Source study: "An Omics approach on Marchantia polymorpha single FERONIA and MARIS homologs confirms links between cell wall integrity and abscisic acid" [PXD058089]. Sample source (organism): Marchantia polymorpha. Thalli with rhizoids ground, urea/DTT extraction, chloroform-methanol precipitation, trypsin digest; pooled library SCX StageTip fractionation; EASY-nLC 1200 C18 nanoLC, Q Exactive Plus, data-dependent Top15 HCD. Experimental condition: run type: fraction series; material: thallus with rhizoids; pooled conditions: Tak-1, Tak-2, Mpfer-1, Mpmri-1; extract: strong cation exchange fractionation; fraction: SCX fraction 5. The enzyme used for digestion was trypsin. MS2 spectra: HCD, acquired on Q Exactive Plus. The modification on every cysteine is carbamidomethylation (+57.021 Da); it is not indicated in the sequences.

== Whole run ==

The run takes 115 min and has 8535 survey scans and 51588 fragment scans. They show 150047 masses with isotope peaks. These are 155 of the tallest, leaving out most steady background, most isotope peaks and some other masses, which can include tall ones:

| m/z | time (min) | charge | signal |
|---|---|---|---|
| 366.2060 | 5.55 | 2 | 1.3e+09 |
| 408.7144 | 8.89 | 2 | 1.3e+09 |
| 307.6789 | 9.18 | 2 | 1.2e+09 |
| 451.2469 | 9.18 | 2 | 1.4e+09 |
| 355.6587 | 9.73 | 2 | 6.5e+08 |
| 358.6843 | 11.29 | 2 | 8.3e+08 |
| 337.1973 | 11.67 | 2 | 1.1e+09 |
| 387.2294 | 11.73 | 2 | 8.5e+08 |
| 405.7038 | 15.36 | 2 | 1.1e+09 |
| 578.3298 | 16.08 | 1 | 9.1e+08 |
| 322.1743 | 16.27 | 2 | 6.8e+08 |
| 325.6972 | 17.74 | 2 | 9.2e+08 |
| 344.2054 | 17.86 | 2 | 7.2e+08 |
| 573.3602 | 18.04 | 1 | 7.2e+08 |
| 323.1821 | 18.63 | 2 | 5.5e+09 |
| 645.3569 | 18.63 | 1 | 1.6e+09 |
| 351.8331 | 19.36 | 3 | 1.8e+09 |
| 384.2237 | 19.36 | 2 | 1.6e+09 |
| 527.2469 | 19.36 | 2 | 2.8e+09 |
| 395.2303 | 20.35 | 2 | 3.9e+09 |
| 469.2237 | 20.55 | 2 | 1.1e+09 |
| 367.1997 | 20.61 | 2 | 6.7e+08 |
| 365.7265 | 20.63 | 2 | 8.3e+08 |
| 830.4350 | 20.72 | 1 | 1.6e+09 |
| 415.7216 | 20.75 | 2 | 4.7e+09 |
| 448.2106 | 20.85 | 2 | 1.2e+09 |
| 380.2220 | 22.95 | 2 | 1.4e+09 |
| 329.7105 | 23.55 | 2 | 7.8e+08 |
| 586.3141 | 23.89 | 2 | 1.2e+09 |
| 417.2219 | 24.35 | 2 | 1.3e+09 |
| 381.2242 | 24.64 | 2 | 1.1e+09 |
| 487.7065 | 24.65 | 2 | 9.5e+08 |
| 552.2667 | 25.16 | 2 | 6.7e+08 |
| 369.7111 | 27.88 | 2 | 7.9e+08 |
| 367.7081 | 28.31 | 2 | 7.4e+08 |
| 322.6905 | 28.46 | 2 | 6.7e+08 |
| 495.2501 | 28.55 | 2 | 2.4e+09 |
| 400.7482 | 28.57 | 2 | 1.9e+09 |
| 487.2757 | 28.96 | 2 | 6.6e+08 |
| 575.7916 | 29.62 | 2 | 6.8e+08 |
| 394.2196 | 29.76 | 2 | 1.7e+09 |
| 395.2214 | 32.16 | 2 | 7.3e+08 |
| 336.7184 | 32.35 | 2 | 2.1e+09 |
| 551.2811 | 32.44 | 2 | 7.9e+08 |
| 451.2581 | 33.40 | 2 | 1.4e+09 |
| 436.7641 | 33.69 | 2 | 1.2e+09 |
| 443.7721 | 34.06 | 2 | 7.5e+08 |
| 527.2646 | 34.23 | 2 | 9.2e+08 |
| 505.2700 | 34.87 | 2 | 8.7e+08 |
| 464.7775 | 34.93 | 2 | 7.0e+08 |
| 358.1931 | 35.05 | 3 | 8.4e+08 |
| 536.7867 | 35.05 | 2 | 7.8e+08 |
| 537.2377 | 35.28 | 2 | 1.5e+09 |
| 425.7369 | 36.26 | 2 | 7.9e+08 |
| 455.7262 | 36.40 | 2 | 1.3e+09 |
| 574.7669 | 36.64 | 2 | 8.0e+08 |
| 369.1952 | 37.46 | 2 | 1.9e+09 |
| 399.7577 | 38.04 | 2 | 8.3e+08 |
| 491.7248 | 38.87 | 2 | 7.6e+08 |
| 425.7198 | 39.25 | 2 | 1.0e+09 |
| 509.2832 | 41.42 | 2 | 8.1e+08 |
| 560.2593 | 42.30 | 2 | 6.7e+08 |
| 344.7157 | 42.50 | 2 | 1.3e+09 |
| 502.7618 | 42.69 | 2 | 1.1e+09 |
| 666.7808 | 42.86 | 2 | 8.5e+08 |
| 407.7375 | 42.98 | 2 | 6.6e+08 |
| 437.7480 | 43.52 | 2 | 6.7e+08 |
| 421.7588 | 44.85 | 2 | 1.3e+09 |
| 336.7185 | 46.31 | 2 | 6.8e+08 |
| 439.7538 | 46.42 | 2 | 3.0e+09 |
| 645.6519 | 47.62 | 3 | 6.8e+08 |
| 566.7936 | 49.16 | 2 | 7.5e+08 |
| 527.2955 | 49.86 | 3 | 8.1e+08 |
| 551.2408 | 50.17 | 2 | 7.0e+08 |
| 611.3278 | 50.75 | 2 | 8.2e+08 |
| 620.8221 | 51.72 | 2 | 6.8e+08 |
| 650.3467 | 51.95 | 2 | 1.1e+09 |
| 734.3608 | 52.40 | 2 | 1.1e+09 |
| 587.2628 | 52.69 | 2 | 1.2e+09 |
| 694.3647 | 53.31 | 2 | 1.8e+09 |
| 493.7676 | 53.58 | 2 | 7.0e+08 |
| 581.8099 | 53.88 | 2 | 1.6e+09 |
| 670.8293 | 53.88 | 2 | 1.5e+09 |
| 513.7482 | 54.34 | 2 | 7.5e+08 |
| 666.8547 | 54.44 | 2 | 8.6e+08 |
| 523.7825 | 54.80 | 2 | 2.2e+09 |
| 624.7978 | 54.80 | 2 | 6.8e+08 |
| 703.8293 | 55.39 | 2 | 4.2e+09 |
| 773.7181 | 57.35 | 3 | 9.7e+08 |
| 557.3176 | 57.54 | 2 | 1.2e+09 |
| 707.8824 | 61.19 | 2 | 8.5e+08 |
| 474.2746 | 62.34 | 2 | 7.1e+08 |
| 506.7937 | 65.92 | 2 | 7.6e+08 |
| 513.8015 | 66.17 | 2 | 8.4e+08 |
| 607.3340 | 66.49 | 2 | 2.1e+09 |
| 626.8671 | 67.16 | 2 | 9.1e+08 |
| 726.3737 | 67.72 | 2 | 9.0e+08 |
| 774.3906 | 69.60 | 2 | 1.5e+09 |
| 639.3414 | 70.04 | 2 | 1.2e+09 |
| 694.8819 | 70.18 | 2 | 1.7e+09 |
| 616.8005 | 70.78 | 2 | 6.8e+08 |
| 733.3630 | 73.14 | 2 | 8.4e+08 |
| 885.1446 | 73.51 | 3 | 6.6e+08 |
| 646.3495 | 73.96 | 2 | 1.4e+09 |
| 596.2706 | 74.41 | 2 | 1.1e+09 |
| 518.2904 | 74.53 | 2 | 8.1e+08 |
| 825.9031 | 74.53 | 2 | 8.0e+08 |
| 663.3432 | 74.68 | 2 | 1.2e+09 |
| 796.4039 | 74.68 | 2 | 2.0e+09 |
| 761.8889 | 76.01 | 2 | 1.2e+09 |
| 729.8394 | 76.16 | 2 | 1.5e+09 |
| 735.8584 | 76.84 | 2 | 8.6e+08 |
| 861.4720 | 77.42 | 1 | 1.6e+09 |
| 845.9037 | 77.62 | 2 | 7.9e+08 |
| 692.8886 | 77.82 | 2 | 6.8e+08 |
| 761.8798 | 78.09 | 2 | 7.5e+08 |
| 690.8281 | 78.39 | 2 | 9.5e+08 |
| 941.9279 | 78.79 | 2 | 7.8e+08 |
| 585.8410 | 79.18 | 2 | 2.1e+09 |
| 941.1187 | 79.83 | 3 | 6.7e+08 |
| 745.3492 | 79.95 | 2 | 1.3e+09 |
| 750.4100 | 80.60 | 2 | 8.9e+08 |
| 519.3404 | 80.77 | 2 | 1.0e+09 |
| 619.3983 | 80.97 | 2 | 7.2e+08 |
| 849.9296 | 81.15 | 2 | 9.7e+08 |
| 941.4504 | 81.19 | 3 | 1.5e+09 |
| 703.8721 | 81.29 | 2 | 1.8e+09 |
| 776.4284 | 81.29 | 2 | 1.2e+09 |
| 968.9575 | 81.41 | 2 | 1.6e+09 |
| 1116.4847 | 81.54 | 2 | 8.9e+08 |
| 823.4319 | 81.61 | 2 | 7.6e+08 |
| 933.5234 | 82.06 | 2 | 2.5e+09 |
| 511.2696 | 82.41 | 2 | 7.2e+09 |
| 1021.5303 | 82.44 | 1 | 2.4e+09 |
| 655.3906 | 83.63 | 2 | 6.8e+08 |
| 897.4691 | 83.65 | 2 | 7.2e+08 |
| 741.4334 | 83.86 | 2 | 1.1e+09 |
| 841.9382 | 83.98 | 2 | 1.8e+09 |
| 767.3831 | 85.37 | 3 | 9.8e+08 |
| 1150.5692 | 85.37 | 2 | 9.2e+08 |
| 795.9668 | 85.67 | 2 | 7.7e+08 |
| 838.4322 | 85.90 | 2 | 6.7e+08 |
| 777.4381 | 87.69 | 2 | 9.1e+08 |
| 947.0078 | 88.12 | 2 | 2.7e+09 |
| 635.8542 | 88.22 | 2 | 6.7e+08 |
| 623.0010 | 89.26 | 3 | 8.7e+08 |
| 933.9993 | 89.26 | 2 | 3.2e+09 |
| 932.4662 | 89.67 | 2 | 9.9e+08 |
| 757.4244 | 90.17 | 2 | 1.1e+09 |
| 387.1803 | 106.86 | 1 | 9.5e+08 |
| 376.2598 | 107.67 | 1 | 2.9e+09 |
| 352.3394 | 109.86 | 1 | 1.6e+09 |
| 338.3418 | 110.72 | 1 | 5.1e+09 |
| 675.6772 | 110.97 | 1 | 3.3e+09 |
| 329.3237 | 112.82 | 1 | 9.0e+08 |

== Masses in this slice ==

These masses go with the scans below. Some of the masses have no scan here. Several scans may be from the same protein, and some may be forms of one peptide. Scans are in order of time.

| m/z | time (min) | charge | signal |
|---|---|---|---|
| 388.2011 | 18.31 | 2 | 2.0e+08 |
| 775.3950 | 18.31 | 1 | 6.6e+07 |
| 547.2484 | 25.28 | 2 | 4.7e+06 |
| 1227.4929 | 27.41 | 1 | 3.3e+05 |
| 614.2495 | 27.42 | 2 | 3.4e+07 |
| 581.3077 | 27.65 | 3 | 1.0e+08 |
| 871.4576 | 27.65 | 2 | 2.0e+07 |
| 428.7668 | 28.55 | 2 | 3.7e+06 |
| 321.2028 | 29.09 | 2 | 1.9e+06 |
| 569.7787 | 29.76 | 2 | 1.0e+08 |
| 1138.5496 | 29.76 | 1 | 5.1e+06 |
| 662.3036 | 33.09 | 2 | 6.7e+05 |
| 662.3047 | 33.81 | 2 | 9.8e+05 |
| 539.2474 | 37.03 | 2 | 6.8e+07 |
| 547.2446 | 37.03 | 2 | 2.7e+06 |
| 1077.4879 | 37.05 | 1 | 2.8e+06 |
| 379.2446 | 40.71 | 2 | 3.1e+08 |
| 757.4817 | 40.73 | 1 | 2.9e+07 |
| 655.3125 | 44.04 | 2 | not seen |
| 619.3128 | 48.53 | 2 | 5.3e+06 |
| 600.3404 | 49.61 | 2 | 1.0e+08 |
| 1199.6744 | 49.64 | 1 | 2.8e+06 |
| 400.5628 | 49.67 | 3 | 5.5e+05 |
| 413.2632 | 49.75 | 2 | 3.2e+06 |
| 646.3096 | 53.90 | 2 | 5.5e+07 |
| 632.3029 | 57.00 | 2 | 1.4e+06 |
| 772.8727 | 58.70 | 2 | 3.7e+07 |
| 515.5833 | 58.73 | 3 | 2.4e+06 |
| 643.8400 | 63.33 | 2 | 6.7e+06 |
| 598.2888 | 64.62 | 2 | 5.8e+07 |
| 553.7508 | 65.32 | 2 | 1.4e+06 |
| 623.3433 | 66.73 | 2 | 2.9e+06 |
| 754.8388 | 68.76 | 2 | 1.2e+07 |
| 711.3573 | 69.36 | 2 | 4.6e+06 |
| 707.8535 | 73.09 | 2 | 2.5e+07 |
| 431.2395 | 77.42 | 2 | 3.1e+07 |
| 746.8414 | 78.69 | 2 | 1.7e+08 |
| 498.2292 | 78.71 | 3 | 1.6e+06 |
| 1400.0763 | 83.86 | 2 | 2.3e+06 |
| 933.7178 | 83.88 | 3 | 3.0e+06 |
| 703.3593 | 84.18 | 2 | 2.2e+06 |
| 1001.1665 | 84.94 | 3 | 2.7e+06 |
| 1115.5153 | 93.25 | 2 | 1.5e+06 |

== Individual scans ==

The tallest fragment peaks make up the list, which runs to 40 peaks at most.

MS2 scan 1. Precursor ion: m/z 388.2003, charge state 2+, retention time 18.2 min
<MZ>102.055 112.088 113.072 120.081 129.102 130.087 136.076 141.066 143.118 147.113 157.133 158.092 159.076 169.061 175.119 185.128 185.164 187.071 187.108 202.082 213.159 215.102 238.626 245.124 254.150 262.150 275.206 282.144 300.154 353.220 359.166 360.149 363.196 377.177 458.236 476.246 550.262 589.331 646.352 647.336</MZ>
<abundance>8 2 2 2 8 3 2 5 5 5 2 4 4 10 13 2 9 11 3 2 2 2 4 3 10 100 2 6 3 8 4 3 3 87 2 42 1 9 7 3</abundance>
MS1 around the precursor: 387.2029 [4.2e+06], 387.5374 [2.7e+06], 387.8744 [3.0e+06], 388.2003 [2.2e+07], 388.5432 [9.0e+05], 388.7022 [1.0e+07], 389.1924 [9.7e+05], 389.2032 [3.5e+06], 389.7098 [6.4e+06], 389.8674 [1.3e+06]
Proposed peptides:
1. EGLVDSR: 0.99
Peak labels: 262.150 y2, 377.177 y3, 476.246 y4, 175.119 y1, 187.071 b2, 169.061 b2-H2O, 185.164 LV-CO internal, 589.331 y5, 102.055 a1, 646.352 y6, 282.144 b3-H2O, 158.092 y1-NH3, 359.166 y3-H2O, 238.626 y4^2, 159.076 a2, 245.124 y2-NH3, 300.154 b3, 360.149 y3-NH3, 187.108 VD-CO internal, 213.159 LV internal, 215.102 VD internal, 112.088 R-NH3 immonium, 458.236 y4-H2O

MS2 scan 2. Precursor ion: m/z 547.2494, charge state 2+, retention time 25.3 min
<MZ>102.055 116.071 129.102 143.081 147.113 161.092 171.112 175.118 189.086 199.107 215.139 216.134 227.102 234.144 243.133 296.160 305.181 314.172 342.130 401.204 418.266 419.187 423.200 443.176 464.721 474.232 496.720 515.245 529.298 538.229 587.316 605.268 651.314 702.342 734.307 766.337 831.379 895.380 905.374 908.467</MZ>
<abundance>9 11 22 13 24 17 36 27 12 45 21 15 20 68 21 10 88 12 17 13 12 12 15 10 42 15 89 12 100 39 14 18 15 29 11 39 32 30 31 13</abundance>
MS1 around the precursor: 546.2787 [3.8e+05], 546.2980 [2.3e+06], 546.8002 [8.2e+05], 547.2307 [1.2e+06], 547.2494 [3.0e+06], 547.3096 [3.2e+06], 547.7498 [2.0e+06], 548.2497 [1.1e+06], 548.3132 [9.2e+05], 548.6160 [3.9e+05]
Proposed peptides:
1. TPEDIDTM(ox)R: 0.90
Peak labels: 496.720 y8^2, 199.107 b2, 464.721 y8-CH4SO^2, 766.337 y6, 538.229 y4, 171.112 a2, 831.379 y7-CH4SO, 895.380 y7, 702.342 y6-CH4SO, 175.118 y1, 342.130 PED internal, 423.200 y3, 651.314 y5, 474.232 y4-CH4SO, 587.316 y5-CH4SO, 515.245 prec-CH4SO^2, 443.176 b4, 102.055 E immonium

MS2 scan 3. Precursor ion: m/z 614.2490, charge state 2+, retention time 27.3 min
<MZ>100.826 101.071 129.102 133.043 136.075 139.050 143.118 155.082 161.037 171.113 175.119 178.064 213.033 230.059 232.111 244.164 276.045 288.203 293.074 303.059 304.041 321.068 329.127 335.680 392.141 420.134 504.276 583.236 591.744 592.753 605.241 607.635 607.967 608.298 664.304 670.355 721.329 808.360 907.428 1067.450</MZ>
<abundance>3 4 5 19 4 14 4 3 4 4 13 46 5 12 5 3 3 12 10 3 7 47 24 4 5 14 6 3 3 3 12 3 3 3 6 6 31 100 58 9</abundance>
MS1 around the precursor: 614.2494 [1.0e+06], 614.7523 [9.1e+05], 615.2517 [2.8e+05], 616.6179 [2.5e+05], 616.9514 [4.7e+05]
Proposed peptides:
1. CCVSGCSEIR: 0.99
Peak labels: 808.360 y7, 907.428 y8, 321.068 b2, 721.329 y6, 133.043 a1, 420.134 b3, 175.119 y1, 605.241 prec-H2O^2, 288.203 y2, 293.074 a2, 1067.450 y9, 664.304 y5, 504.276 y4, 392.141 a3, 303.059 b2-H2O

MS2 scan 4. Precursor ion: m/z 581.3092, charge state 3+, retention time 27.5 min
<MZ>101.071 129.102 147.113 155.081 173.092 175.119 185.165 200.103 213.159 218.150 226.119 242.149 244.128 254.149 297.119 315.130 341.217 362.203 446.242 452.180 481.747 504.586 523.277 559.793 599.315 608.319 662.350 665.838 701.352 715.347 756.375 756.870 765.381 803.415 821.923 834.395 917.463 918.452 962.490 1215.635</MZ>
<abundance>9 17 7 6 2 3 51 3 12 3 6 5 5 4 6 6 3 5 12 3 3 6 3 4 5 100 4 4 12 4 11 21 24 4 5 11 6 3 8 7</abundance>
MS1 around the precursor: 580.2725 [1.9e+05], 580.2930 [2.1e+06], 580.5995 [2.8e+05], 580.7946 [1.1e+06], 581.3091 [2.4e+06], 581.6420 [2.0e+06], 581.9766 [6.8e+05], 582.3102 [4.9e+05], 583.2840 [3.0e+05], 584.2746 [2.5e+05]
Proposed peptides:
1. VIQADPGVKGDTAQGGTK: 0.99
Peak labels: 608.319 y13^2, 185.165 a2, 765.381 y16^2, 756.870 y16-NH3^2, 129.102 y1-H2O, 213.159 b2, 701.352 y15^2, 834.395 y9, 756.375 y16-H2O^2, 101.071 Q immonium, 962.490 y10, 1215.635 y13, 147.113 y1, 315.130 QAD internal, 155.081 PG internal, 242.149 IQ internal, 821.923 y17^2, 599.315 y13-H2O^2, 362.203 y4, 665.838 y14^2, 254.149 PGV internal, 559.793 y12^2, 662.350 y7, 341.217 b3, 481.747 y10^2, 200.103 QA internal, 173.092 y4-NH3^2

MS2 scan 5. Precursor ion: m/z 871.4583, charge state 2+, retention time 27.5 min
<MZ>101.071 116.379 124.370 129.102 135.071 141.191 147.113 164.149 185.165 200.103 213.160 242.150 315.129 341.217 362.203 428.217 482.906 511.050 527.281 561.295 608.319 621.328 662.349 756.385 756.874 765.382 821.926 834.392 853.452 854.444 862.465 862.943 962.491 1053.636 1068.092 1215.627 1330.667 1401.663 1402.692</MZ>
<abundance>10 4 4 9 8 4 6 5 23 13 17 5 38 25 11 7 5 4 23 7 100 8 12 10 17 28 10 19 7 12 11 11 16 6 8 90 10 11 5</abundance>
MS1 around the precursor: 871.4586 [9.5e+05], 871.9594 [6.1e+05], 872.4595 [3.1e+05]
The same neutral mass as scan 4, in a different charge state and at about the same time. Recurring here: scan 4's y4, y7, y9, y10, y13, y13^2, y16^2 and y17^2.
Proposed peptides:
1. VIQADPGVKGDTAQGGTK: 0.99
Peak labels: 608.319 y13^2, 1215.627 y13, 315.129 QAD internal, 765.382 y16^2, 341.217 b3, 185.165 a2, 527.281 b5, 834.392 y9, 756.874 y16-NH3^2, 213.160 b2, 962.491 y10, 200.103 QA internal, 662.349 y7, 362.203 y4, 862.943 prec-NH3^2, 101.071 Q immonium, 1330.667 y14, 821.926 y17^2, 756.385 y16-H2O^2, 129.102 y1-H2O, 561.295 y6, 428.217 IQAD internal, 147.113 y1, 242.150 IQ internal

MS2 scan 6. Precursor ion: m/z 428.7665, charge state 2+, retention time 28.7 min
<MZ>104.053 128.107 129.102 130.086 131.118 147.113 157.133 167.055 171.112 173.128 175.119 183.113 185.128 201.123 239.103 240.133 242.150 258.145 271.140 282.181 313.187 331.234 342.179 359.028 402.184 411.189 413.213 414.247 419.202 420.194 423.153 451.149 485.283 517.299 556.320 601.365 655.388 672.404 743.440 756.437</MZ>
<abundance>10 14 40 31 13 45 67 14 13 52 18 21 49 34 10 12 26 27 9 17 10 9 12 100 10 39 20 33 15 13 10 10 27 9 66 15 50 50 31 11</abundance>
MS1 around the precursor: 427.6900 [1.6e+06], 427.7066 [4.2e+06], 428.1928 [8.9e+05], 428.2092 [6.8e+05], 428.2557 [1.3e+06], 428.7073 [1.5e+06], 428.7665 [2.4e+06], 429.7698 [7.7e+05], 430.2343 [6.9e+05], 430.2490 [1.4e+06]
Proposed peptides:
1. LAAAQAAIK: 0.99
Peak labels: 157.133 a2, 672.404 y7, 185.128 b2, 147.113 y1, 129.102 y1-H2O, 743.440 y8, 130.086 y1-NH3, 601.365 y6, 342.179 AAAQ internal, 331.234 y3, 271.140 AAQ internal

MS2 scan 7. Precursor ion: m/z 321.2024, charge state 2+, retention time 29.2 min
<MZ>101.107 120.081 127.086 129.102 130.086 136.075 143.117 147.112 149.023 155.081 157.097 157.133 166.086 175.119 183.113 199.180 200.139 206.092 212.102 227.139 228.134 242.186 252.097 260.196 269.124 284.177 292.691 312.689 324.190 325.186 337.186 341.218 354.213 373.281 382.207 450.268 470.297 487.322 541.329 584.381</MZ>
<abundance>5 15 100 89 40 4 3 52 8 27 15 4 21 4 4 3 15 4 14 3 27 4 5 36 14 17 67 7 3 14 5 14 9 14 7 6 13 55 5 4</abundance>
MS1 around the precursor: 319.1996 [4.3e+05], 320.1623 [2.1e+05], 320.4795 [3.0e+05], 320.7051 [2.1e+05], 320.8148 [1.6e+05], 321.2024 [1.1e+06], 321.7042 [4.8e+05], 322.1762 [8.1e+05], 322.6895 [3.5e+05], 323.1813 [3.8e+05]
Proposed peptides:
1. GGPGLLK: 0.45
2. GPGGILK: 0.30
Peak labels under the best match: 129.102 y1-H2O, 292.691 y6^2, 147.112 y1, 130.086 y1-NH3, 260.196 y2, 284.177 y6-NH3^2, 325.186 GPGL internal, 373.281 y3, 212.102 b3, 269.124 b4, 354.213 a5, 312.689 prec-NH3^2, 382.207 b5, 101.107 K immonium, 584.381 y6, 242.186 y2-H2O

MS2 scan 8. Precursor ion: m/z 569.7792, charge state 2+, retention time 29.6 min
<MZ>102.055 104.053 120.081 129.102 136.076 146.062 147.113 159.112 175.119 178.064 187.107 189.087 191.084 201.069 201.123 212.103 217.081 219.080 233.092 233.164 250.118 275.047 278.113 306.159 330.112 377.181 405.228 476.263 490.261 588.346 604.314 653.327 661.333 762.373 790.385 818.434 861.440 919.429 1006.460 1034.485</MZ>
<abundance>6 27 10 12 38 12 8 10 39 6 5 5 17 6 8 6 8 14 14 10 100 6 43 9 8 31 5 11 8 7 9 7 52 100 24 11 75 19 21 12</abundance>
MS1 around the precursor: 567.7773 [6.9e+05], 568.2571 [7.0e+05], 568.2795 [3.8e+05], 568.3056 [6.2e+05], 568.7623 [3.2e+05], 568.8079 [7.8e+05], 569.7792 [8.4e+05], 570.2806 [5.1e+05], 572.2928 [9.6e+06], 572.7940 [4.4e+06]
Proposed peptides:
1. NYVTGNTVDR: 0.99
Peak labels: 250.118 a2, 762.373 y7, 861.440 y8, 278.113 b2, 175.119 y1, 136.076 Y immonium, 377.181 b3, 490.261 y4, 201.123 VT internal

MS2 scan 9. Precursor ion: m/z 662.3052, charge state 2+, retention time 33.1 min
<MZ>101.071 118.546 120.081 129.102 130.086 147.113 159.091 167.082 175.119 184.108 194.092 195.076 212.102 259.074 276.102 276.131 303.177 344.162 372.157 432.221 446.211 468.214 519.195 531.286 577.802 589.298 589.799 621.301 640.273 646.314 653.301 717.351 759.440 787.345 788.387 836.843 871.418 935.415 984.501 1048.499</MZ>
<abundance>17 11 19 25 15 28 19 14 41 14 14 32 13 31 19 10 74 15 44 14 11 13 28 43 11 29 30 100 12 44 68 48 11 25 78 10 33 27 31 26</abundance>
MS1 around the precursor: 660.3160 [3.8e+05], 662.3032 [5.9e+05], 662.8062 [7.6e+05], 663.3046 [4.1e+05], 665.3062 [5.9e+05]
Proposed peptides:
1. QM(ox)IM(ox)AADVEQR: 0.99
Peak labels: 788.387 y7, 303.177 y2, 653.301 prec-H2O^2, 717.351 y6, 646.314 y5, 372.157 b3-NH3, 531.286 y4, 175.119 y1, 871.418 y8-CH4SO, 259.074 b2-NH3, 519.195 b4-NH3, 935.415 y8, 1048.499 y9, 276.102 b2, 101.071 a1, 432.221 y3, 212.102 b2-CH4SO, 468.214 y8^2

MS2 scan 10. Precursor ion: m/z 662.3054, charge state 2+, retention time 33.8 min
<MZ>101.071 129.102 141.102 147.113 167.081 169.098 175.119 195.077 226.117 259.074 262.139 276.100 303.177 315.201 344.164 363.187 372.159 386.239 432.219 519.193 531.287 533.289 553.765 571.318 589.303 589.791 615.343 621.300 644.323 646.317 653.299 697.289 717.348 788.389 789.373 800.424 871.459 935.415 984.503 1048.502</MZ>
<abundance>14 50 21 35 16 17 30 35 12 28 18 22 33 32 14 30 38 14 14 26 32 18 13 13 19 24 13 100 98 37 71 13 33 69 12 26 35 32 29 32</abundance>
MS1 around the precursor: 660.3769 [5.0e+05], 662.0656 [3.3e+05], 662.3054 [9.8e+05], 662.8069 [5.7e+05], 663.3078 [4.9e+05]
The same precursor as scan 9. The peaks in common include scan 9's y2, y3, y4, y5, y6, y7, y8 and y9.
Proposed peptides:
1. QM(ox)IM(ox)AADVEQR: 0.99
Peak labels: 653.299 prec-H2O^2, 788.389 y7, 372.159 b3-NH3, 646.317 y5, 303.177 y2, 717.348 y6, 1048.502 y9, 531.287 y4, 935.415 y8, 175.119 y1, 984.503 y9-CH4SO, 259.074 b2-NH3, 519.193 b4-NH3, 276.100 b2, 432.219 y3, 101.071 a1

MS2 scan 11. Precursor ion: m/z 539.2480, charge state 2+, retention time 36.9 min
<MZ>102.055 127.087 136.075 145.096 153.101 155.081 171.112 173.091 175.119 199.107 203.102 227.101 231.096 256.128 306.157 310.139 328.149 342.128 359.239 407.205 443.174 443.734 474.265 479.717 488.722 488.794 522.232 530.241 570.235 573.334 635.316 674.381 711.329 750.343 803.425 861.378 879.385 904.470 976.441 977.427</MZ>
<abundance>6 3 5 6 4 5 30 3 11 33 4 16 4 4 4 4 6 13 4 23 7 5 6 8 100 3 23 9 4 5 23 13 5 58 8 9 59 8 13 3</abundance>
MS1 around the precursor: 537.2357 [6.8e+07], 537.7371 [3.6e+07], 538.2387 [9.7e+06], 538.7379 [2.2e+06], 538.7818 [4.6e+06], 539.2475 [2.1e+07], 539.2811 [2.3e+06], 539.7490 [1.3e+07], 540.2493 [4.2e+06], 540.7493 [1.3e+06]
Compared with scan 2, the neutral mass is about 16.00 Da lighter. The peaks in common include scan 2's b2, b4 and y1. Moved by the same mass: that scan's y3 to 407.205, y4 to 522.232, y5 to 635.316, y6 to 750.343, y7 to 879.385.
Proposed peptides:
1. TPEDIDTMR: 0.99
Peak labels: 488.722 y8^2, 879.385 y7, 750.343 y6, 199.107 b2, 171.112 a2, 635.316 y5, 407.205 y3, 522.232 y4, 227.101 PE internal, 976.441 y8, 342.128 PED internal, 175.119 y1, 861.378 y7-H2O, 530.241 prec-H2O^2, 479.717 y8-H2O^2, 443.174 b4, 328.149 b3, 102.055 E immonium, 570.235 PEDID internal, 310.139 b3-H2O, 306.157 y2

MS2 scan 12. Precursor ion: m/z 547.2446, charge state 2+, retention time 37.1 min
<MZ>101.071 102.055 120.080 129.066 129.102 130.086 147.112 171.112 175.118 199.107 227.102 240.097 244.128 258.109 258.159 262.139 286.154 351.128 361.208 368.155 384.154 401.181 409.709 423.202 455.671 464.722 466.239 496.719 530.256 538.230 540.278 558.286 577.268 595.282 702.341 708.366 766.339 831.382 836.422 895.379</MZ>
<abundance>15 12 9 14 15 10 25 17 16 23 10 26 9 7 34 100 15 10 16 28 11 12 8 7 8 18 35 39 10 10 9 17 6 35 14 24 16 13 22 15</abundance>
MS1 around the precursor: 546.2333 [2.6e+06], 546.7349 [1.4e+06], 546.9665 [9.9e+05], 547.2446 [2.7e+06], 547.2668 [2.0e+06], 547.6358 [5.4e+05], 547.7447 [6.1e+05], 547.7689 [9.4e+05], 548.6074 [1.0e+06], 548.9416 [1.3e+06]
The same precursor as scan 2, but 12 min later. Shared peaks include scan 2's b2, y1, y3, y4, y6, y7 and y8^2.
Proposed peptides:
1. TPEDIDTM(ox)R: 0.99
Peak labels: 496.719 y8^2, 199.107 b2, 464.722 y8-CH4SO^2, 171.112 a2, 766.339 y6, 175.118 y1, 895.379 y7, 702.341 y6-CH4SO, 831.382 y7-CH4SO, 102.055 E immonium, 538.230 y4, 423.202 y3

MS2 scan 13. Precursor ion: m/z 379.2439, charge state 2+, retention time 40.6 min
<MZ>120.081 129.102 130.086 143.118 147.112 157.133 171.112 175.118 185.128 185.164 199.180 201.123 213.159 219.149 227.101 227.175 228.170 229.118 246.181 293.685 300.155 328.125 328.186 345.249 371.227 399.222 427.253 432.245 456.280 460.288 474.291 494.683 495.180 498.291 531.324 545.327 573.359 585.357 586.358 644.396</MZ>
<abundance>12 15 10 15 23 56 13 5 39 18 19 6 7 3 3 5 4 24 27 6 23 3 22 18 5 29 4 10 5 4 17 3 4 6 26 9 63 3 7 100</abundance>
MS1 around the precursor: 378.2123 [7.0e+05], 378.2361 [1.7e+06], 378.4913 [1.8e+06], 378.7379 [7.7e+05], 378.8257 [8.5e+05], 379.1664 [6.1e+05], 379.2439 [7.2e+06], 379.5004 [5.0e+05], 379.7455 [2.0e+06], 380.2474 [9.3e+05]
Proposed peptides:
1. IAVEVVK: 0.99
Peak labels: 644.396 y6, 573.359 y5, 157.133 a2, 185.128 b2, 399.222 AVEV internal, 246.181 y2, 229.118 VE internal, 300.155 AVE internal, 147.112 y1, 328.186 VEV internal, 345.249 y3, 474.291 y4, 129.102 y1-H2O, 143.118 AV-CO internal, 171.112 AV internal, 130.086 y1-NH3, 201.123 VE-CO internal, 456.280 y4-H2O, 228.170 y2-H2O, 427.253 VEVV internal

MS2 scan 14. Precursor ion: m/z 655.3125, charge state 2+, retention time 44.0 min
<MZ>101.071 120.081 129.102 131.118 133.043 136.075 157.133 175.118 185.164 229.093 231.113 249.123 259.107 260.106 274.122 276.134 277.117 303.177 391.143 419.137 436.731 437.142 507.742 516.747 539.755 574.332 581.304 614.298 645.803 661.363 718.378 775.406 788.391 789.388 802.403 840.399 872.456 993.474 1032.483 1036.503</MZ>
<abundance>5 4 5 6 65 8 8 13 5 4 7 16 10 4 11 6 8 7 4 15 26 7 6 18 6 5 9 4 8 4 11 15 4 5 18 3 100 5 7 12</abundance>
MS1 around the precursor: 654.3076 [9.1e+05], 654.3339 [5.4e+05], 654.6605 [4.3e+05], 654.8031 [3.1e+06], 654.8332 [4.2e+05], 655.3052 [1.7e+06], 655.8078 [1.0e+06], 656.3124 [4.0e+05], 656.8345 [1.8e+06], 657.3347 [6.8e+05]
Proposed peptides:
1. QMIM(ox)AADVEQR with an M+2 precursor: 0.50
2. LCYAPVSQTDR: 0.15
Peak labels under the best match: 175.118 y1, 645.803 prec-NH3^2, 303.177 y2, 101.071 a1, 789.388 y7 isotope, 260.106 b2, 788.391 y7

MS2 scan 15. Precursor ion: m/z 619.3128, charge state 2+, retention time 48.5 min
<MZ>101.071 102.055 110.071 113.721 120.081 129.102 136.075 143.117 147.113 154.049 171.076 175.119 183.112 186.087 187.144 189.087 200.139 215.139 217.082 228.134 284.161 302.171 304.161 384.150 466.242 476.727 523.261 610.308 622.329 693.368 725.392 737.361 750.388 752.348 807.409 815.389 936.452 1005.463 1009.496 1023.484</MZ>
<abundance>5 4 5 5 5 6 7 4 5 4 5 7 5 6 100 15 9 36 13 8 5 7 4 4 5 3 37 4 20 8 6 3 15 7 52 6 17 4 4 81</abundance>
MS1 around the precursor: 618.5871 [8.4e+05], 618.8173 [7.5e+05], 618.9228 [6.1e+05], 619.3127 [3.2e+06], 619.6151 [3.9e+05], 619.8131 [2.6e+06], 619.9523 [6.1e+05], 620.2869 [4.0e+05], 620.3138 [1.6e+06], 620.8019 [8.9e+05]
Proposed peptides:
1. TLSEGGAVGGFSR: 0.99
Peak labels: 187.144 a2, 1023.484 y11, 807.409 y9, 523.261 y5, 215.139 b2, 622.329 y6, 936.452 y10, 189.087 SE-CO internal, 750.388 y8, 217.082 SE internal, 693.368 y7, 228.134 GAV internal, 175.119 y1, 302.171 b3, 186.087 GGA internal, 466.242 y4, 120.081 F immonium, 284.161 b3-H2O, 102.055 E immonium, 610.308 prec-H2O^2

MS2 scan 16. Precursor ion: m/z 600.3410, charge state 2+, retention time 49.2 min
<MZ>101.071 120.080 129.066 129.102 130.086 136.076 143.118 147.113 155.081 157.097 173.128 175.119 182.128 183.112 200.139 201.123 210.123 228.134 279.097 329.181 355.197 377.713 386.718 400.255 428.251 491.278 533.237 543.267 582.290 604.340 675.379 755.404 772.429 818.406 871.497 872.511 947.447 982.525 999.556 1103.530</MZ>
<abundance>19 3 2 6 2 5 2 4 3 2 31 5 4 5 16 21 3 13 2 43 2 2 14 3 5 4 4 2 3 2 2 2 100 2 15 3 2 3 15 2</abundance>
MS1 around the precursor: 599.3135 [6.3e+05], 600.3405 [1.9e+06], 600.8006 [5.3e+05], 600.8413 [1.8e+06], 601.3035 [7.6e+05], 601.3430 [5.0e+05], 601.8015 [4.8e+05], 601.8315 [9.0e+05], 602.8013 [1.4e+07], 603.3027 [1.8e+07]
Proposed peptides:
1. TVQVPATNITR: 0.99
Peak labels: 772.429 y7, 329.181 b3, 173.128 a2, 201.123 b2, 101.071 Q immonium, 200.139 VQ-CO internal, 999.556 y9, 871.497 y8, 386.718 y7^2, 228.134 VQ internal, 183.112 b2-H2O, 428.251 b4, 175.119 y1, 491.278 y9-H2O^2, 400.255 a4, 982.525 y9-NH3, 755.404 y7-NH3, 604.340 y5, 377.713 y7-H2O^2, 675.379 y6

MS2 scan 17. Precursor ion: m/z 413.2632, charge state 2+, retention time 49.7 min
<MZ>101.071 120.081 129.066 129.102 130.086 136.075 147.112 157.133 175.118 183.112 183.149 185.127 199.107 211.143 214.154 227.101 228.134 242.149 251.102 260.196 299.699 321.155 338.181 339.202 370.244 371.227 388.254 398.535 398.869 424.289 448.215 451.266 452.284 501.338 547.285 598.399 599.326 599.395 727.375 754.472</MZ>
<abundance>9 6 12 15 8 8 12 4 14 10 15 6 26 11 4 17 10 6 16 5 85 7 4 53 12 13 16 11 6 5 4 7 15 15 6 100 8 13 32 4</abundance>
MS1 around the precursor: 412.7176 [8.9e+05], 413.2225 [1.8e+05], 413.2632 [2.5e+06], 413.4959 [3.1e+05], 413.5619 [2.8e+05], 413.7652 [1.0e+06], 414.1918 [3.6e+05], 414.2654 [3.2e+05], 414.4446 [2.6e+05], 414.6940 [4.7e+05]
Proposed peptides:
1. AGVPIQIK: 0.99
Peak labels: 299.699 y5^2, 339.202 PIQ internal, 388.254 y3, 183.149 PI-CO internal, 452.284 PIQI internal, 129.102 y1-H2O, 501.338 y4, 371.227 y3-NH3, 147.112 y1, 370.244 y3-H2O, 129.066 b2, 211.143 PI internal, 228.134 b3, 101.071 a2, 130.086 y1-NH3, 242.149 IQ internal, 260.196 y2, 754.472 y7, 214.154 IQ-CO internal

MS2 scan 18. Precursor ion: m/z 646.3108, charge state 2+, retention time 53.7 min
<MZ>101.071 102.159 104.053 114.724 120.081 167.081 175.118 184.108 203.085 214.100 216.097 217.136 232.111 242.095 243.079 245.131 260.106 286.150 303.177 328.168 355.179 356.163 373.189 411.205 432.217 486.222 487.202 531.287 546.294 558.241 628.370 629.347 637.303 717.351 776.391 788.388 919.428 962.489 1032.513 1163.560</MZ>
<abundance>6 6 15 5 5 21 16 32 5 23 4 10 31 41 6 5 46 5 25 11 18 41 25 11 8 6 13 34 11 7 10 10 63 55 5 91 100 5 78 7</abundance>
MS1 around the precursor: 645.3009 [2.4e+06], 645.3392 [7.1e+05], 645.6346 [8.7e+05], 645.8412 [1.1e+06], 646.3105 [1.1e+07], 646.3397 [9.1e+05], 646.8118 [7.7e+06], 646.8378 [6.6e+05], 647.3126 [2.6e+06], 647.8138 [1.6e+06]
Relative to scan 9, this peptide measures about 31.99 Da lighter. Recurring here: scan 9's y1, y2, y3, y4, y6 and y7.
Proposed peptides:
1. QMIMAADVEQR: 0.99
Peak labels: 919.428 y8, 788.388 y7, 1032.513 y9, 637.303 prec-H2O^2, 717.351 y6, 260.106 b2, 356.163 b3-NH3, 242.095 b2-H2O, 531.287 y4, 232.111 a2, 303.177 y2, 373.189 b3, 355.179 b3-H2O, 175.118 y1, 104.053 M immonium, 487.202 b4-NH3, 217.136 MI-CO internal, 432.217 y3, 1163.560 y10, 558.241 b5-NH3, 486.222 b4-H2O, 243.079 b2-NH3, 101.071 a1, 245.131 MI internal, 203.085 MA internal, 286.150 y2-NH3

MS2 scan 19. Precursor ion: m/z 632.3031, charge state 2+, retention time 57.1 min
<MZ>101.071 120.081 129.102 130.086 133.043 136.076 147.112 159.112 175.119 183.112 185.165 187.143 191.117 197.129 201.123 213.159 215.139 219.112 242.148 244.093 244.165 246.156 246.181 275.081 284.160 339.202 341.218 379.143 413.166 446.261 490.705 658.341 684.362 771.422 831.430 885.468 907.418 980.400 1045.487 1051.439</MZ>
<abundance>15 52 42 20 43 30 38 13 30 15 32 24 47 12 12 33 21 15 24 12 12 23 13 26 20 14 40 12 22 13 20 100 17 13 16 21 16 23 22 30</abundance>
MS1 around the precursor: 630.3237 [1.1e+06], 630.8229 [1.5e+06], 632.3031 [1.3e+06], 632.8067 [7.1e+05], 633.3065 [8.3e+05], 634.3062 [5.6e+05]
Proposed peptides:
1. AFCNIPDAEVK: 0.99
Peak labels: 658.341 y6, 120.081 F immonium, 191.117 a2, 133.043 C(cam) immonium, 129.102 y1-H2O, 147.112 y1, 1045.487 y9, 413.166 PDAE internal, 885.468 y8, 130.086 y1-NH3, 219.112 b2, 771.422 y7, 246.181 y2, 446.261 y4, 379.143 b3

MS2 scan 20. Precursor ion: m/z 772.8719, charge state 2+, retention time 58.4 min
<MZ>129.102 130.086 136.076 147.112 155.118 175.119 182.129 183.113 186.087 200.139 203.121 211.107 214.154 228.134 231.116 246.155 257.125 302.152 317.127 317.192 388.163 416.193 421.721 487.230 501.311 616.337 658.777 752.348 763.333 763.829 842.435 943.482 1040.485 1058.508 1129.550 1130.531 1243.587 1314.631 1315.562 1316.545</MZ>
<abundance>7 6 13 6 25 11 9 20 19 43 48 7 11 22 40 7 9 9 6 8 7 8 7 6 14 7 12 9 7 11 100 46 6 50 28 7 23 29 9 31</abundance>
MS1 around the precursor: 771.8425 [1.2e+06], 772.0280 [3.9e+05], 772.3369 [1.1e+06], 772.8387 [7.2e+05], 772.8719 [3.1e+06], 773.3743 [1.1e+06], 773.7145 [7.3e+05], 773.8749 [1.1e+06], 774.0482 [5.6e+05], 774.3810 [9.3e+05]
Proposed peptides:
1. VMANADTPEDALAAR: 0.99
Peak labels: 842.435 y8, 1058.508 y10, 203.121 a2, 943.482 y9, 231.116 b2, 1314.631 y13, 1129.550 y11, 1243.587 y12, 186.087 AN internal, 501.311 y5, 175.119 y1, 257.125 ANA internal, 302.152 b3, 317.192 y3, 416.193 b4, 388.163 MANA internal, 246.155 y2, 421.721 y8^2, 616.337 y6, 317.127 MAN internal, 487.230 b5

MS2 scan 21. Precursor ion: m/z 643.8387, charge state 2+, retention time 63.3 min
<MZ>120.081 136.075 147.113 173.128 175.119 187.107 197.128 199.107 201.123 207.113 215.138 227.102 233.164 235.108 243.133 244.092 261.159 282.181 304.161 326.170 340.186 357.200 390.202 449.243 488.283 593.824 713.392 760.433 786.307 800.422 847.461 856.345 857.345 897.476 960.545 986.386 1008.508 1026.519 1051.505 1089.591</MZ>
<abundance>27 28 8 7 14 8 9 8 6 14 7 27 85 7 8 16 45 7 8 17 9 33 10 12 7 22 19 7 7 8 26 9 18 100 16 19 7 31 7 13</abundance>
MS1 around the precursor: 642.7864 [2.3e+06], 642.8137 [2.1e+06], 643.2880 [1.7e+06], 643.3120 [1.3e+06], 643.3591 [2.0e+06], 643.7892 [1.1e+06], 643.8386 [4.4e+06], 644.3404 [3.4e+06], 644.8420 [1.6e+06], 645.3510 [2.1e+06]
Proposed peptides:
1. FIEPSPQAIER: 0.99
Peak labels: 897.476 y8, 233.164 a2, 261.159 b2, 357.200 y6^2, 1026.519 y9, 120.081 F immonium, 227.102 EP internal, 713.392 y6, 175.119 y1, 449.243 y8^2, 390.202 b3, 340.186 IEP internal, 243.133 IE internal, 800.422 y7, 199.107 EP-CO internal, 304.161 y2, 1008.508 y9-H2O, 215.138 IE-CO internal, 488.283 y4

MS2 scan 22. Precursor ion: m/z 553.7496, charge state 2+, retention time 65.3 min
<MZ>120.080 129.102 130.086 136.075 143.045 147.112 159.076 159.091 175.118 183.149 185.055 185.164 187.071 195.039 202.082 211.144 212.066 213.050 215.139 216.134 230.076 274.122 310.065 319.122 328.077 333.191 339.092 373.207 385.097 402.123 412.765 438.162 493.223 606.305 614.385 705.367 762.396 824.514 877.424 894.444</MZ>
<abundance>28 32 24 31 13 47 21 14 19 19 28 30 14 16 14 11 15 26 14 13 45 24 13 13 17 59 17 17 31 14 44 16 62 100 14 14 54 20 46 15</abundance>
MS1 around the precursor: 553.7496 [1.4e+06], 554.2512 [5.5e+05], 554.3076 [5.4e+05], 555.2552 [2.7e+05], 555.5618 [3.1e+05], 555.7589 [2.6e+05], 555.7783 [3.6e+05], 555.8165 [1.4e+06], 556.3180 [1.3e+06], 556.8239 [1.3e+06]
Proposed peptides:
1. DNDGVLCWK: 0.99
Peak labels: 606.305 y4, 493.223 y3, 333.191 y2, 762.396 y6, 147.112 y1, 877.424 y7, 230.076 b2, 129.102 y1-H2O, 385.097 b4-NH3, 213.050 b2-NH3, 274.122 LC internal, 130.086 y1-NH3, 328.077 b3-NH3, 212.066 b2-H2O, 159.091 W immonium, 402.123 b4, 705.367 y5, 202.082 a2

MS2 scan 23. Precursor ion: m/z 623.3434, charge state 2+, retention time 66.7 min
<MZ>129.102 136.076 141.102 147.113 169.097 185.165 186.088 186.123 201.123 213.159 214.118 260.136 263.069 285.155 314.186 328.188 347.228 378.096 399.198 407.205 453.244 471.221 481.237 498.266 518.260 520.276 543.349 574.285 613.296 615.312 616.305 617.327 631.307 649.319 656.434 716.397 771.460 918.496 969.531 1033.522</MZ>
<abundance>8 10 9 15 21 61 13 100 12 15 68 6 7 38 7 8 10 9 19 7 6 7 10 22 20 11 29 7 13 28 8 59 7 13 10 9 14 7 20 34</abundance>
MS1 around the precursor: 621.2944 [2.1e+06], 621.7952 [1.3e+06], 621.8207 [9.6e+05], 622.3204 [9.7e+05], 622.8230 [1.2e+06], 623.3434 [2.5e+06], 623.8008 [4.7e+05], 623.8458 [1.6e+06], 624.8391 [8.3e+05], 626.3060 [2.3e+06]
Proposed peptides:
1. VIDM(ox)DLPVTVK: 0.99
Peak labels: 185.165 a2, 1033.522 y9, 543.349 y5, 147.113 y1, 213.159 b2, 771.460 y7, 347.228 y3, 656.434 y6, 378.096 DM(ox)D internal, 129.102 y1-H2O, 328.188 b3, 918.496 y8

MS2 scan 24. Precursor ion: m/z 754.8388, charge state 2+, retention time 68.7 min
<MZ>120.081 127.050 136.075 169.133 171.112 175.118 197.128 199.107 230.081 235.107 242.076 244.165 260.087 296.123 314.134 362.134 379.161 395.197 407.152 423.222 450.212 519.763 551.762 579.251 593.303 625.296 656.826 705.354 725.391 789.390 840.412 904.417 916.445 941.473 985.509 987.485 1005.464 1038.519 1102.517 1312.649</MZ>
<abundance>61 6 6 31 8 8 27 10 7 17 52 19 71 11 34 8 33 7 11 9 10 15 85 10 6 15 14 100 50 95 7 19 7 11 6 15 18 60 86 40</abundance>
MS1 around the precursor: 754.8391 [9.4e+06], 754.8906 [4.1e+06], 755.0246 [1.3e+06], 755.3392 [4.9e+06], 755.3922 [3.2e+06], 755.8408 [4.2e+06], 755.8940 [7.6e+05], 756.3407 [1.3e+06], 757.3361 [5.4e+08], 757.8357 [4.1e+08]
Proposed peptides:
1. GSDFPTDPLEQM(ox)R: 0.99
Peak labels: 789.390 y6, 1102.517 y9, 551.762 y9^2, 260.087 b3, 120.081 F immonium, 1038.519 y9-CH4SO, 242.076 b3-H2O, 725.391 y6-CH4SO, 314.134 PTD internal, 379.161 a4, 904.417 y7, 1005.464 y8, 625.296 y10^2, 519.763 y9-CH4SO^2, 407.152 b4, 296.123 PTD-H2O internal, 450.212 y3, 199.107 PT internal, 579.251 y4, 175.118 y1, 171.112 PT-CO internal, 395.197 y6^2, 127.050 b2-H2O
Probably mixed in: VPPEVATAEGQWPK, 2+, precursor 754.89. Ions: 197.128 b2, 244.165 y2, 423.222 b4, 916.445 y8, 987.485 y9, 1312.649 y12

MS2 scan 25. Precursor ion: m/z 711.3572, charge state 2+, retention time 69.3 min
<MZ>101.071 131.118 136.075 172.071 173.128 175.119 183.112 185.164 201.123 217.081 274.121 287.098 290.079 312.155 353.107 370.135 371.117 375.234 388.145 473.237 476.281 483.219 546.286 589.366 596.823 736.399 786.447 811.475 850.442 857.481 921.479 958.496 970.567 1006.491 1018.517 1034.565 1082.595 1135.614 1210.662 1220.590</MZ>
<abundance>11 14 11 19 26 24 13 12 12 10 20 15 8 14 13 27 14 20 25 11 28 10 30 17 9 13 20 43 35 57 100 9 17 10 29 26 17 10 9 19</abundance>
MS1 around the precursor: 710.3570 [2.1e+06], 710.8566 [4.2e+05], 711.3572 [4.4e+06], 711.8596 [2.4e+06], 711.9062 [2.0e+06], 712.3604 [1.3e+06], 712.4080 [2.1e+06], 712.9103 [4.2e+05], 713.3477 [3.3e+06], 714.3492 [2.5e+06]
Proposed peptides:
1. GNDTIANM(ox)ITSIR: 0.99
Peak labels: 921.479 y8, 857.481 y8-CH4SO, 850.442 y7, 476.281 y4, 370.135 b4-H2O, 173.128 SI-CO internal, 1034.565 y9, 388.145 b4, 175.119 y1, 375.234 y3, 786.447 y7-CH4SO, 172.071 b2, 970.567 y9-CH4SO, 589.366 y5, 287.098 b3, 371.117 b4-NH3, 736.399 y6, 183.112 SI-H2O internal, 201.123 SI internal, 1135.614 y10, 217.081 DT internal, 483.219 b5-H2O

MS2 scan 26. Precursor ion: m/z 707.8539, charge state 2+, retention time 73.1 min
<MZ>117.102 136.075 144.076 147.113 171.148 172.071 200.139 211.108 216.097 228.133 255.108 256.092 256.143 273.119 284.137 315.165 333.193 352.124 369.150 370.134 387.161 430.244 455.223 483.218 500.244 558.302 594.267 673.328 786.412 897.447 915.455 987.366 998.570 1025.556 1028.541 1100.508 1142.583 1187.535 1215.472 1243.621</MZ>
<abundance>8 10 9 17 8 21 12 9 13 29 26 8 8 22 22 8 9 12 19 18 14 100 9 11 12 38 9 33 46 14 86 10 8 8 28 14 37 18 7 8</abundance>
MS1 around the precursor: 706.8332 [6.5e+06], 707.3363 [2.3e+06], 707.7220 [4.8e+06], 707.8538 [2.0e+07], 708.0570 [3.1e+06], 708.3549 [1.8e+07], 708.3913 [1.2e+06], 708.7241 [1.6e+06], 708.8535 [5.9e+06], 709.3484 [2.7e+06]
Proposed peptides:
1. NGTNIEIDGAPWK: 0.99
Peak labels: 430.244 y3, 915.455 y8, 786.412 y7, 558.302 y5, 1142.583 y10, 673.328 y6, 228.133 NI internal, 1028.541 y9, 255.108 b3-H2O, 284.137 PW internal, 273.119 b3, 172.071 b2, 369.150 b4-H2O, 370.134 b4-NH3, 147.113 y1, 897.447 y8-H2O, 387.161 b4, 216.097 TN internal, 200.139 NI-CO internal, 500.244 b5, 483.218 b5-NH3, 144.076 a2, 333.193 y2, 256.092 b3-NH3, 256.143 PW-CO internal, 1243.621 y11

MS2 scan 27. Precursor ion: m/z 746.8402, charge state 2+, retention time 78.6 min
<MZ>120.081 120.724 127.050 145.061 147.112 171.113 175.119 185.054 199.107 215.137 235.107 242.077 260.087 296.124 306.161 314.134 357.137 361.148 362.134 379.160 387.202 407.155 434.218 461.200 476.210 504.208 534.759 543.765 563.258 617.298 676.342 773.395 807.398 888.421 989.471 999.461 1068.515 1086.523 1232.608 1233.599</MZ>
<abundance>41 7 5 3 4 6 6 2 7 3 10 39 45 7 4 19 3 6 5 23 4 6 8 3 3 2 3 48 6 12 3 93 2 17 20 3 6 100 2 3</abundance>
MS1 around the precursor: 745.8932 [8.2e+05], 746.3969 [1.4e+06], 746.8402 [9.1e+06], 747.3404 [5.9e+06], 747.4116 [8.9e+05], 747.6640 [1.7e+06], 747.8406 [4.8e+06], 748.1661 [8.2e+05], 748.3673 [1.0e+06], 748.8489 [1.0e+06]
Against scan 24, this peptide measures about 16.00 Da lighter. The peaks in common include scan 24's b3, b4 and y1. Shifted by that mass, divided by the ion's charge: that scan's y3 to 434.218, y4 to 563.258, y6 to 773.395, y6^2 to 387.202, y7 to 888.421.
Proposed peptides:
1. GSDFPTDPLEQMR: 0.99
Peak labels: 1086.523 y9, 773.395 y6, 543.765 y9^2, 260.087 b3, 120.081 F immonium, 242.077 b3-H2O, 379.160 a4, 989.471 y8, 314.134 PTD internal, 888.421 y7, 617.298 y10^2, 434.218 y3, 199.107 PT internal, 296.124 PTD-H2O internal, 175.119 y1, 1068.515 y9-H2O, 407.155 b4, 563.258 y4, 171.113 PT-CO internal, 127.050 b2-H2O, 387.202 y6^2, 306.161 y2, 145.061 b2, 461.200 DFPT internal, 1233.599 y10, 676.342 y5, 534.759 y9-H2O^2, 476.210 a5, 504.208 b5

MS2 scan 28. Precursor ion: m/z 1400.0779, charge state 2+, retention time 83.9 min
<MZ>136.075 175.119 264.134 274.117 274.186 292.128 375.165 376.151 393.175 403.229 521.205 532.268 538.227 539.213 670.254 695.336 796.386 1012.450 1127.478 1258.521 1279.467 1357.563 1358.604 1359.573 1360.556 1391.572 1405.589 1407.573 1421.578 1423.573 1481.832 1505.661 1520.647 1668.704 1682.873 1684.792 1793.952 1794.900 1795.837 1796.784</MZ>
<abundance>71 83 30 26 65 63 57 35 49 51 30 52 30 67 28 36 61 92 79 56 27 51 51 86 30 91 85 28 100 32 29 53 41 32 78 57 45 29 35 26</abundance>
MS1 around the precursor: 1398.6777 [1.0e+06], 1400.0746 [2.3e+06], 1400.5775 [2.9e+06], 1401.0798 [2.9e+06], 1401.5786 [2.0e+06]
Proposed peptides:
1. QYTYMDGEQYVFM(ox)DSETYEEVR: 0.99
Peak labels: 1421.578 y11, 1012.450 y8, 1391.572 prec-NH3^2, 175.119 y1, 1127.478 y9, 136.075 Y immonium, 539.213 b4-NH3, 274.186 y2, 292.128 b2, 796.386 y6, 375.165 b3-H2O, 532.268 y4, 403.229 y3, 393.175 b3, 1520.647 y12, 695.336 y5, 376.151 b3-NH3, 264.134 a2, 1360.556 b11-H2O, 538.227 b4-H2O, 670.254 b5-NH3, 274.117 b2-H2O

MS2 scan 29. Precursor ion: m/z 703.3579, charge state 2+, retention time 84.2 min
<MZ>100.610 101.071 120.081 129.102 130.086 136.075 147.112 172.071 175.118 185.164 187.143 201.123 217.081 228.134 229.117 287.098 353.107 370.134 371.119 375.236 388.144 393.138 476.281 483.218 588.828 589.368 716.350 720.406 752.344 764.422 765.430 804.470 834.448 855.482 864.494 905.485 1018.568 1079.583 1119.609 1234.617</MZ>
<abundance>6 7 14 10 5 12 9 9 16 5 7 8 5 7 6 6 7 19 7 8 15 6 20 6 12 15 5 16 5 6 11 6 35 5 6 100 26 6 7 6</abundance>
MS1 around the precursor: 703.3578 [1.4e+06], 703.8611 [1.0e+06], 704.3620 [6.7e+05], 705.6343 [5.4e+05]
Compared with scan 25, the neutral mass is about 16.00 Da lighter. Recurring here: scan 25's b2, b3, b4, y1, y3, y4 and y5. Moved by the same mass: that scan's y6 to 720.406, y7 to 834.448, y8 to 905.485, y9 to 1018.568, y10 to 1119.609.
Proposed peptides:
1. GNDTIANMITSIR: 0.99
Peak labels: 905.485 y8, 834.448 y7, 1018.568 y9, 476.281 y4, 370.134 b4-H2O, 720.406 y6, 175.118 y1, 388.144 b4, 589.368 y5, 172.071 b2, 201.123 SI internal, 375.236 y3, 371.119 b4-NH3, 1119.609 y10, 483.218 b5-H2O, 287.098 b3, 217.081 DT internal

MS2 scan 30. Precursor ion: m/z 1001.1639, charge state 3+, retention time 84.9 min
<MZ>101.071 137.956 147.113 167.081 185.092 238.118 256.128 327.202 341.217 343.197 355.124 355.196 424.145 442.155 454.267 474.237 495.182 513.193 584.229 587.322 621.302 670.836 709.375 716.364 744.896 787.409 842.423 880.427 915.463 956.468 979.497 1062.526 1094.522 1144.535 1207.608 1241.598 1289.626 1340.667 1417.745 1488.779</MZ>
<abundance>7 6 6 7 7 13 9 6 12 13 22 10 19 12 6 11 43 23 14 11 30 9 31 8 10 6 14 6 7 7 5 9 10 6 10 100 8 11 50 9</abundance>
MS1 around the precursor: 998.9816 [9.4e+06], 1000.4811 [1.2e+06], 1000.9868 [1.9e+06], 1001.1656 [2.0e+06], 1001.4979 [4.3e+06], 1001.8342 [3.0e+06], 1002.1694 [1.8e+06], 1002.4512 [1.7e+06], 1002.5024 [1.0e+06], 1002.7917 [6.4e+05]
Proposed peptides:
1. TLQMIEAQFGSTPSAVVPSTNPTDTSPPK: 0.99
Peak labels: 1241.598 y12, 621.302 y12^2, 842.423 y8, 238.118 PSA-H2O internal, 343.197 b3, 341.217 y3, 474.237 b4, 1340.667 y13, 587.322 b5, 355.196 PSAV internal, 670.836 y13^2, 256.128 PSA internal, 1062.526 b9, 1289.626 b12-H2O, 716.364 b6, 915.463 b8, 185.092 PS internal, 167.081 PS-H2O internal, 101.071 Q immonium, 956.468 y9, 454.267 PSAVV internal, 1144.535 y11, 147.113 y1

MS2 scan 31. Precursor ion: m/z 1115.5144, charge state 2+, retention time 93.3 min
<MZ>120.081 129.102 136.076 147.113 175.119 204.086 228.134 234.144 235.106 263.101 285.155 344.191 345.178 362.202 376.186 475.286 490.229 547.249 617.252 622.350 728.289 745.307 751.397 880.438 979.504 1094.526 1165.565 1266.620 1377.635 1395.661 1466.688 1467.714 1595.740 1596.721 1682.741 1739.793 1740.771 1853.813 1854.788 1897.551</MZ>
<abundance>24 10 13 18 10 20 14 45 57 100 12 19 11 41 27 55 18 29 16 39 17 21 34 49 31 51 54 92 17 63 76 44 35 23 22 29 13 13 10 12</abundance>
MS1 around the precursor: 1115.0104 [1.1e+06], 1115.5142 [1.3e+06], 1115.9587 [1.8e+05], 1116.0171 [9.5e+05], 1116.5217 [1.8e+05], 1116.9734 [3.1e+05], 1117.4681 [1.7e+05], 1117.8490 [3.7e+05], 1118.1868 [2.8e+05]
Proposed peptides:
1. DFLNGSEAETADVEEFLQSK with an M+1 precursor: 0.99
Peak labels: 263.101 b2, 1266.620 y11, 1466.688 y13, 1395.661 y12, 235.106 a2, 475.286 y4, 1165.565 y10, 1094.526 y9, 880.438 y7, 234.144 y2, 362.202 y3, 622.350 y5, 1595.740 y14, 751.397 y6, 979.504 y8, 547.249 b5, 1739.793 y16, 376.186 b3, 120.081 F immonium, 745.307 b7-H2O, 344.191 y3-H2O, 490.229 b4, 147.113 y1, 1377.635 y12-H2O, 617.252 b6-NH3, 228.134 LN internal, 1853.813 y17, 285.155 LNG internal, 345.178 y3-NH3, 129.102 y1-H2O

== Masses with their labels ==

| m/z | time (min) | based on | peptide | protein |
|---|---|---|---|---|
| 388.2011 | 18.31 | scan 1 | EGLVDSR | pyruvate, phosphate dikinase (A0A176VEY9) |
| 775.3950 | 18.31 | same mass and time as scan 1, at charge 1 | EGLVDSR | pyruvate, phosphate dikinase (A0A176VEY9) |
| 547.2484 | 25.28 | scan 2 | TPEDIDTM(ox)R | pyruvate, phosphate dikinase (A0A176VEY9) |
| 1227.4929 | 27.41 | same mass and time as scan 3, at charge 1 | CCVSGCSEIR | pyruvate, phosphate dikinase (A0A176VEY9) |
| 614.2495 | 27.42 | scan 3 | CCVSGCSEIR | pyruvate, phosphate dikinase (A0A176VEY9) |
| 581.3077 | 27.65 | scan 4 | VIQADPGVKGDTAQGGTK | Elongation factor P (A0A176VM00) |
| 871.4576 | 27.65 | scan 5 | VIQADPGVKGDTAQGGTK | Elongation factor P (A0A176VM00) |
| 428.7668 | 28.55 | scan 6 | LAAAQAAIK | pyruvate, phosphate dikinase (A0A176VEY9) |
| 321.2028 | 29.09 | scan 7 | GGPGLLK (only a guess) | Peptidase M16 N-terminal domain-containing protein (A0AAF6AXD4), if the peptide is right |
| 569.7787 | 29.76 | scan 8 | NYVTGNTVDR | Elongation factor P (A0A176VM00) |
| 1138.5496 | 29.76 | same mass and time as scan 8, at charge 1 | NYVTGNTVDR | Elongation factor P (A0A176VM00) |
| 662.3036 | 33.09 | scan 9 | QM(ox)IM(ox)AADVEQR | pyruvate, phosphate dikinase (A0A176VEY9) |
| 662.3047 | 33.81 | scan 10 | QM(ox)IM(ox)AADVEQR | pyruvate, phosphate dikinase (A0A176VEY9) |
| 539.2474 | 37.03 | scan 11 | TPEDIDTMR | pyruvate, phosphate dikinase (A0A176VEY9) |
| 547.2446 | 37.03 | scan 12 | TPEDIDTM(ox)R | pyruvate, phosphate dikinase (A0A176VEY9) |
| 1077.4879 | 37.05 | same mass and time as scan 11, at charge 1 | TPEDIDTMR | pyruvate, phosphate dikinase (A0A176VEY9) |
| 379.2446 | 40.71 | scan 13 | IAVEVVK | pyruvate, phosphate dikinase (A0A176VEY9) |
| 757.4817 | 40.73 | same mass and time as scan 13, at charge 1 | IAVEVVK | pyruvate, phosphate dikinase (A0A176VEY9) |
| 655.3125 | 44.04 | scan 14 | QMIM(ox)AADVEQR with an M+2 precursor (only a guess) | pyruvate, phosphate dikinase (A0A176VEY9), if the peptide is right |
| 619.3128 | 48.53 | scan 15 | TLSEGGAVGGFSR | Peptidase M16 N-terminal domain-containing protein (A0AAF6AXD4) |
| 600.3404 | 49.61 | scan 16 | TVQVPATNITR | rps8 |
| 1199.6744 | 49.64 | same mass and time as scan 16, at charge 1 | TVQVPATNITR | rps8 |
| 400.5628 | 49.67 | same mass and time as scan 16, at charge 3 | TVQVPATNITR | rps8 |
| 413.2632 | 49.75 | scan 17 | AGVPIQIK | Methyltransferase type 11 domain-containing protein (A0A176W370) |
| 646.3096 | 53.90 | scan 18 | QMIMAADVEQR | pyruvate, phosphate dikinase (A0A176VEY9) |
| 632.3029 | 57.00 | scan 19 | AFCNIPDAEVK | Methyltransferase type 11 domain-containing protein (A0A176W370) |
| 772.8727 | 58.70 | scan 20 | VMANADTPEDALAAR | pyruvate, phosphate dikinase (A0A176VEY9) |
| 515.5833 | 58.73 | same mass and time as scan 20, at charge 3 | VMANADTPEDALAAR | pyruvate, phosphate dikinase (A0A176VEY9) |
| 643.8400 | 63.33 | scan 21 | FIEPSPQAIER | Peptidase M16 N-terminal domain-containing protein (A0AAF6AXD4) |
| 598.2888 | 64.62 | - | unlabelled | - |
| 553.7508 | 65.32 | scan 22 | DNDGVLCWK | Peptidase M16 N-terminal domain-containing protein (A0AAF6AXD4) |
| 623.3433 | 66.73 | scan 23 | VIDM(ox)DLPVTVK | Elongation factor P (A0A176VM00) |
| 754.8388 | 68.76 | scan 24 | GSDFPTDPLEQM(ox)R | pyruvate, phosphate dikinase (A0A176VEY9) |
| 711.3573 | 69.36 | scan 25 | GNDTIANM(ox)ITSIR | rps8 |
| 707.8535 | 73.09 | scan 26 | NGTNIEIDGAPWK | Elongation factor P (A0A176VM00) |
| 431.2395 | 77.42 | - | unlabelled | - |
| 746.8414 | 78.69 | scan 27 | GSDFPTDPLEQMR | pyruvate, phosphate dikinase (A0A176VEY9) |
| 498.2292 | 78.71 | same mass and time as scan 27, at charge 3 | GSDFPTDPLEQMR | pyruvate, phosphate dikinase (A0A176VEY9) |
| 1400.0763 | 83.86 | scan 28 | QYTYMDGEQYVFM(ox)DSETYEEVR | Elongation factor P (A0A176VM00) |
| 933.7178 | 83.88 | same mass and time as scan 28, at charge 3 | QYTYMDGEQYVFM(ox)DSETYEEVR | Elongation factor P (A0A176VM00) |
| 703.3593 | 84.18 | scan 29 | GNDTIANMITSIR | rps8 |
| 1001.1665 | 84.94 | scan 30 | TLQMIEAQFGSTPSAVVPSTNPTDTSPPK | Peptidase M16 N-terminal domain-containing protein (A0AAF6AXD4) |
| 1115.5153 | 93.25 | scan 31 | DFLNGSEAETADVEEFLQSK with an M+1 precursor | Peptidase M16 N-terminal domain-containing protein (A0AAF6AXD4) |

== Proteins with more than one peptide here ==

- Scans 1, 2, 3, 6, 9, 10, 11, 12, 13, 18, 20, 24 and 27: 8 peptides of pyruvate, phosphate dikinase (AXG93_4273s1040, A0A176VEY9). These scans cover residues 409-421, 503-511, 565-578, 682-691, 752-766, 794-804 and 1082-1090 of its 1090 residues. Scan 14 may belong here too.
- Scans 4, 5, 8, 23, 26 and 28: 5 peptides of Elongation factor P (AXG93_3158s1010, A0A176VM00). These scans cover residues 61-73, 95-104, 123-144, 172-182 and 185-202 of its 237 residues.
- Scans 15, 21, 22, 30 and 31: 5 peptides of Peptidase M16 N-terminal domain-containing protein (Mp_3g04410, A0AAF6AXD4). These scans cover residues 201-220, 425-453, 813-825, 919-929 and 1065-1073 of its 1278 residues. Scan 7 may belong here too.
- Scans 16, 25 and 29: 2 peptides of Small ribosomal subunit protein uS8c (rps8, P06362). These scans cover residues 2-14 and 23-33 of its 132 residues.
- Scans 17 and 19: 2 peptides of Methyltransferase type 11 domain-containing protein (AXG93_829s1030, A0A176W370). These scans cover residues 195-202 and 224-234 of its 401 residues.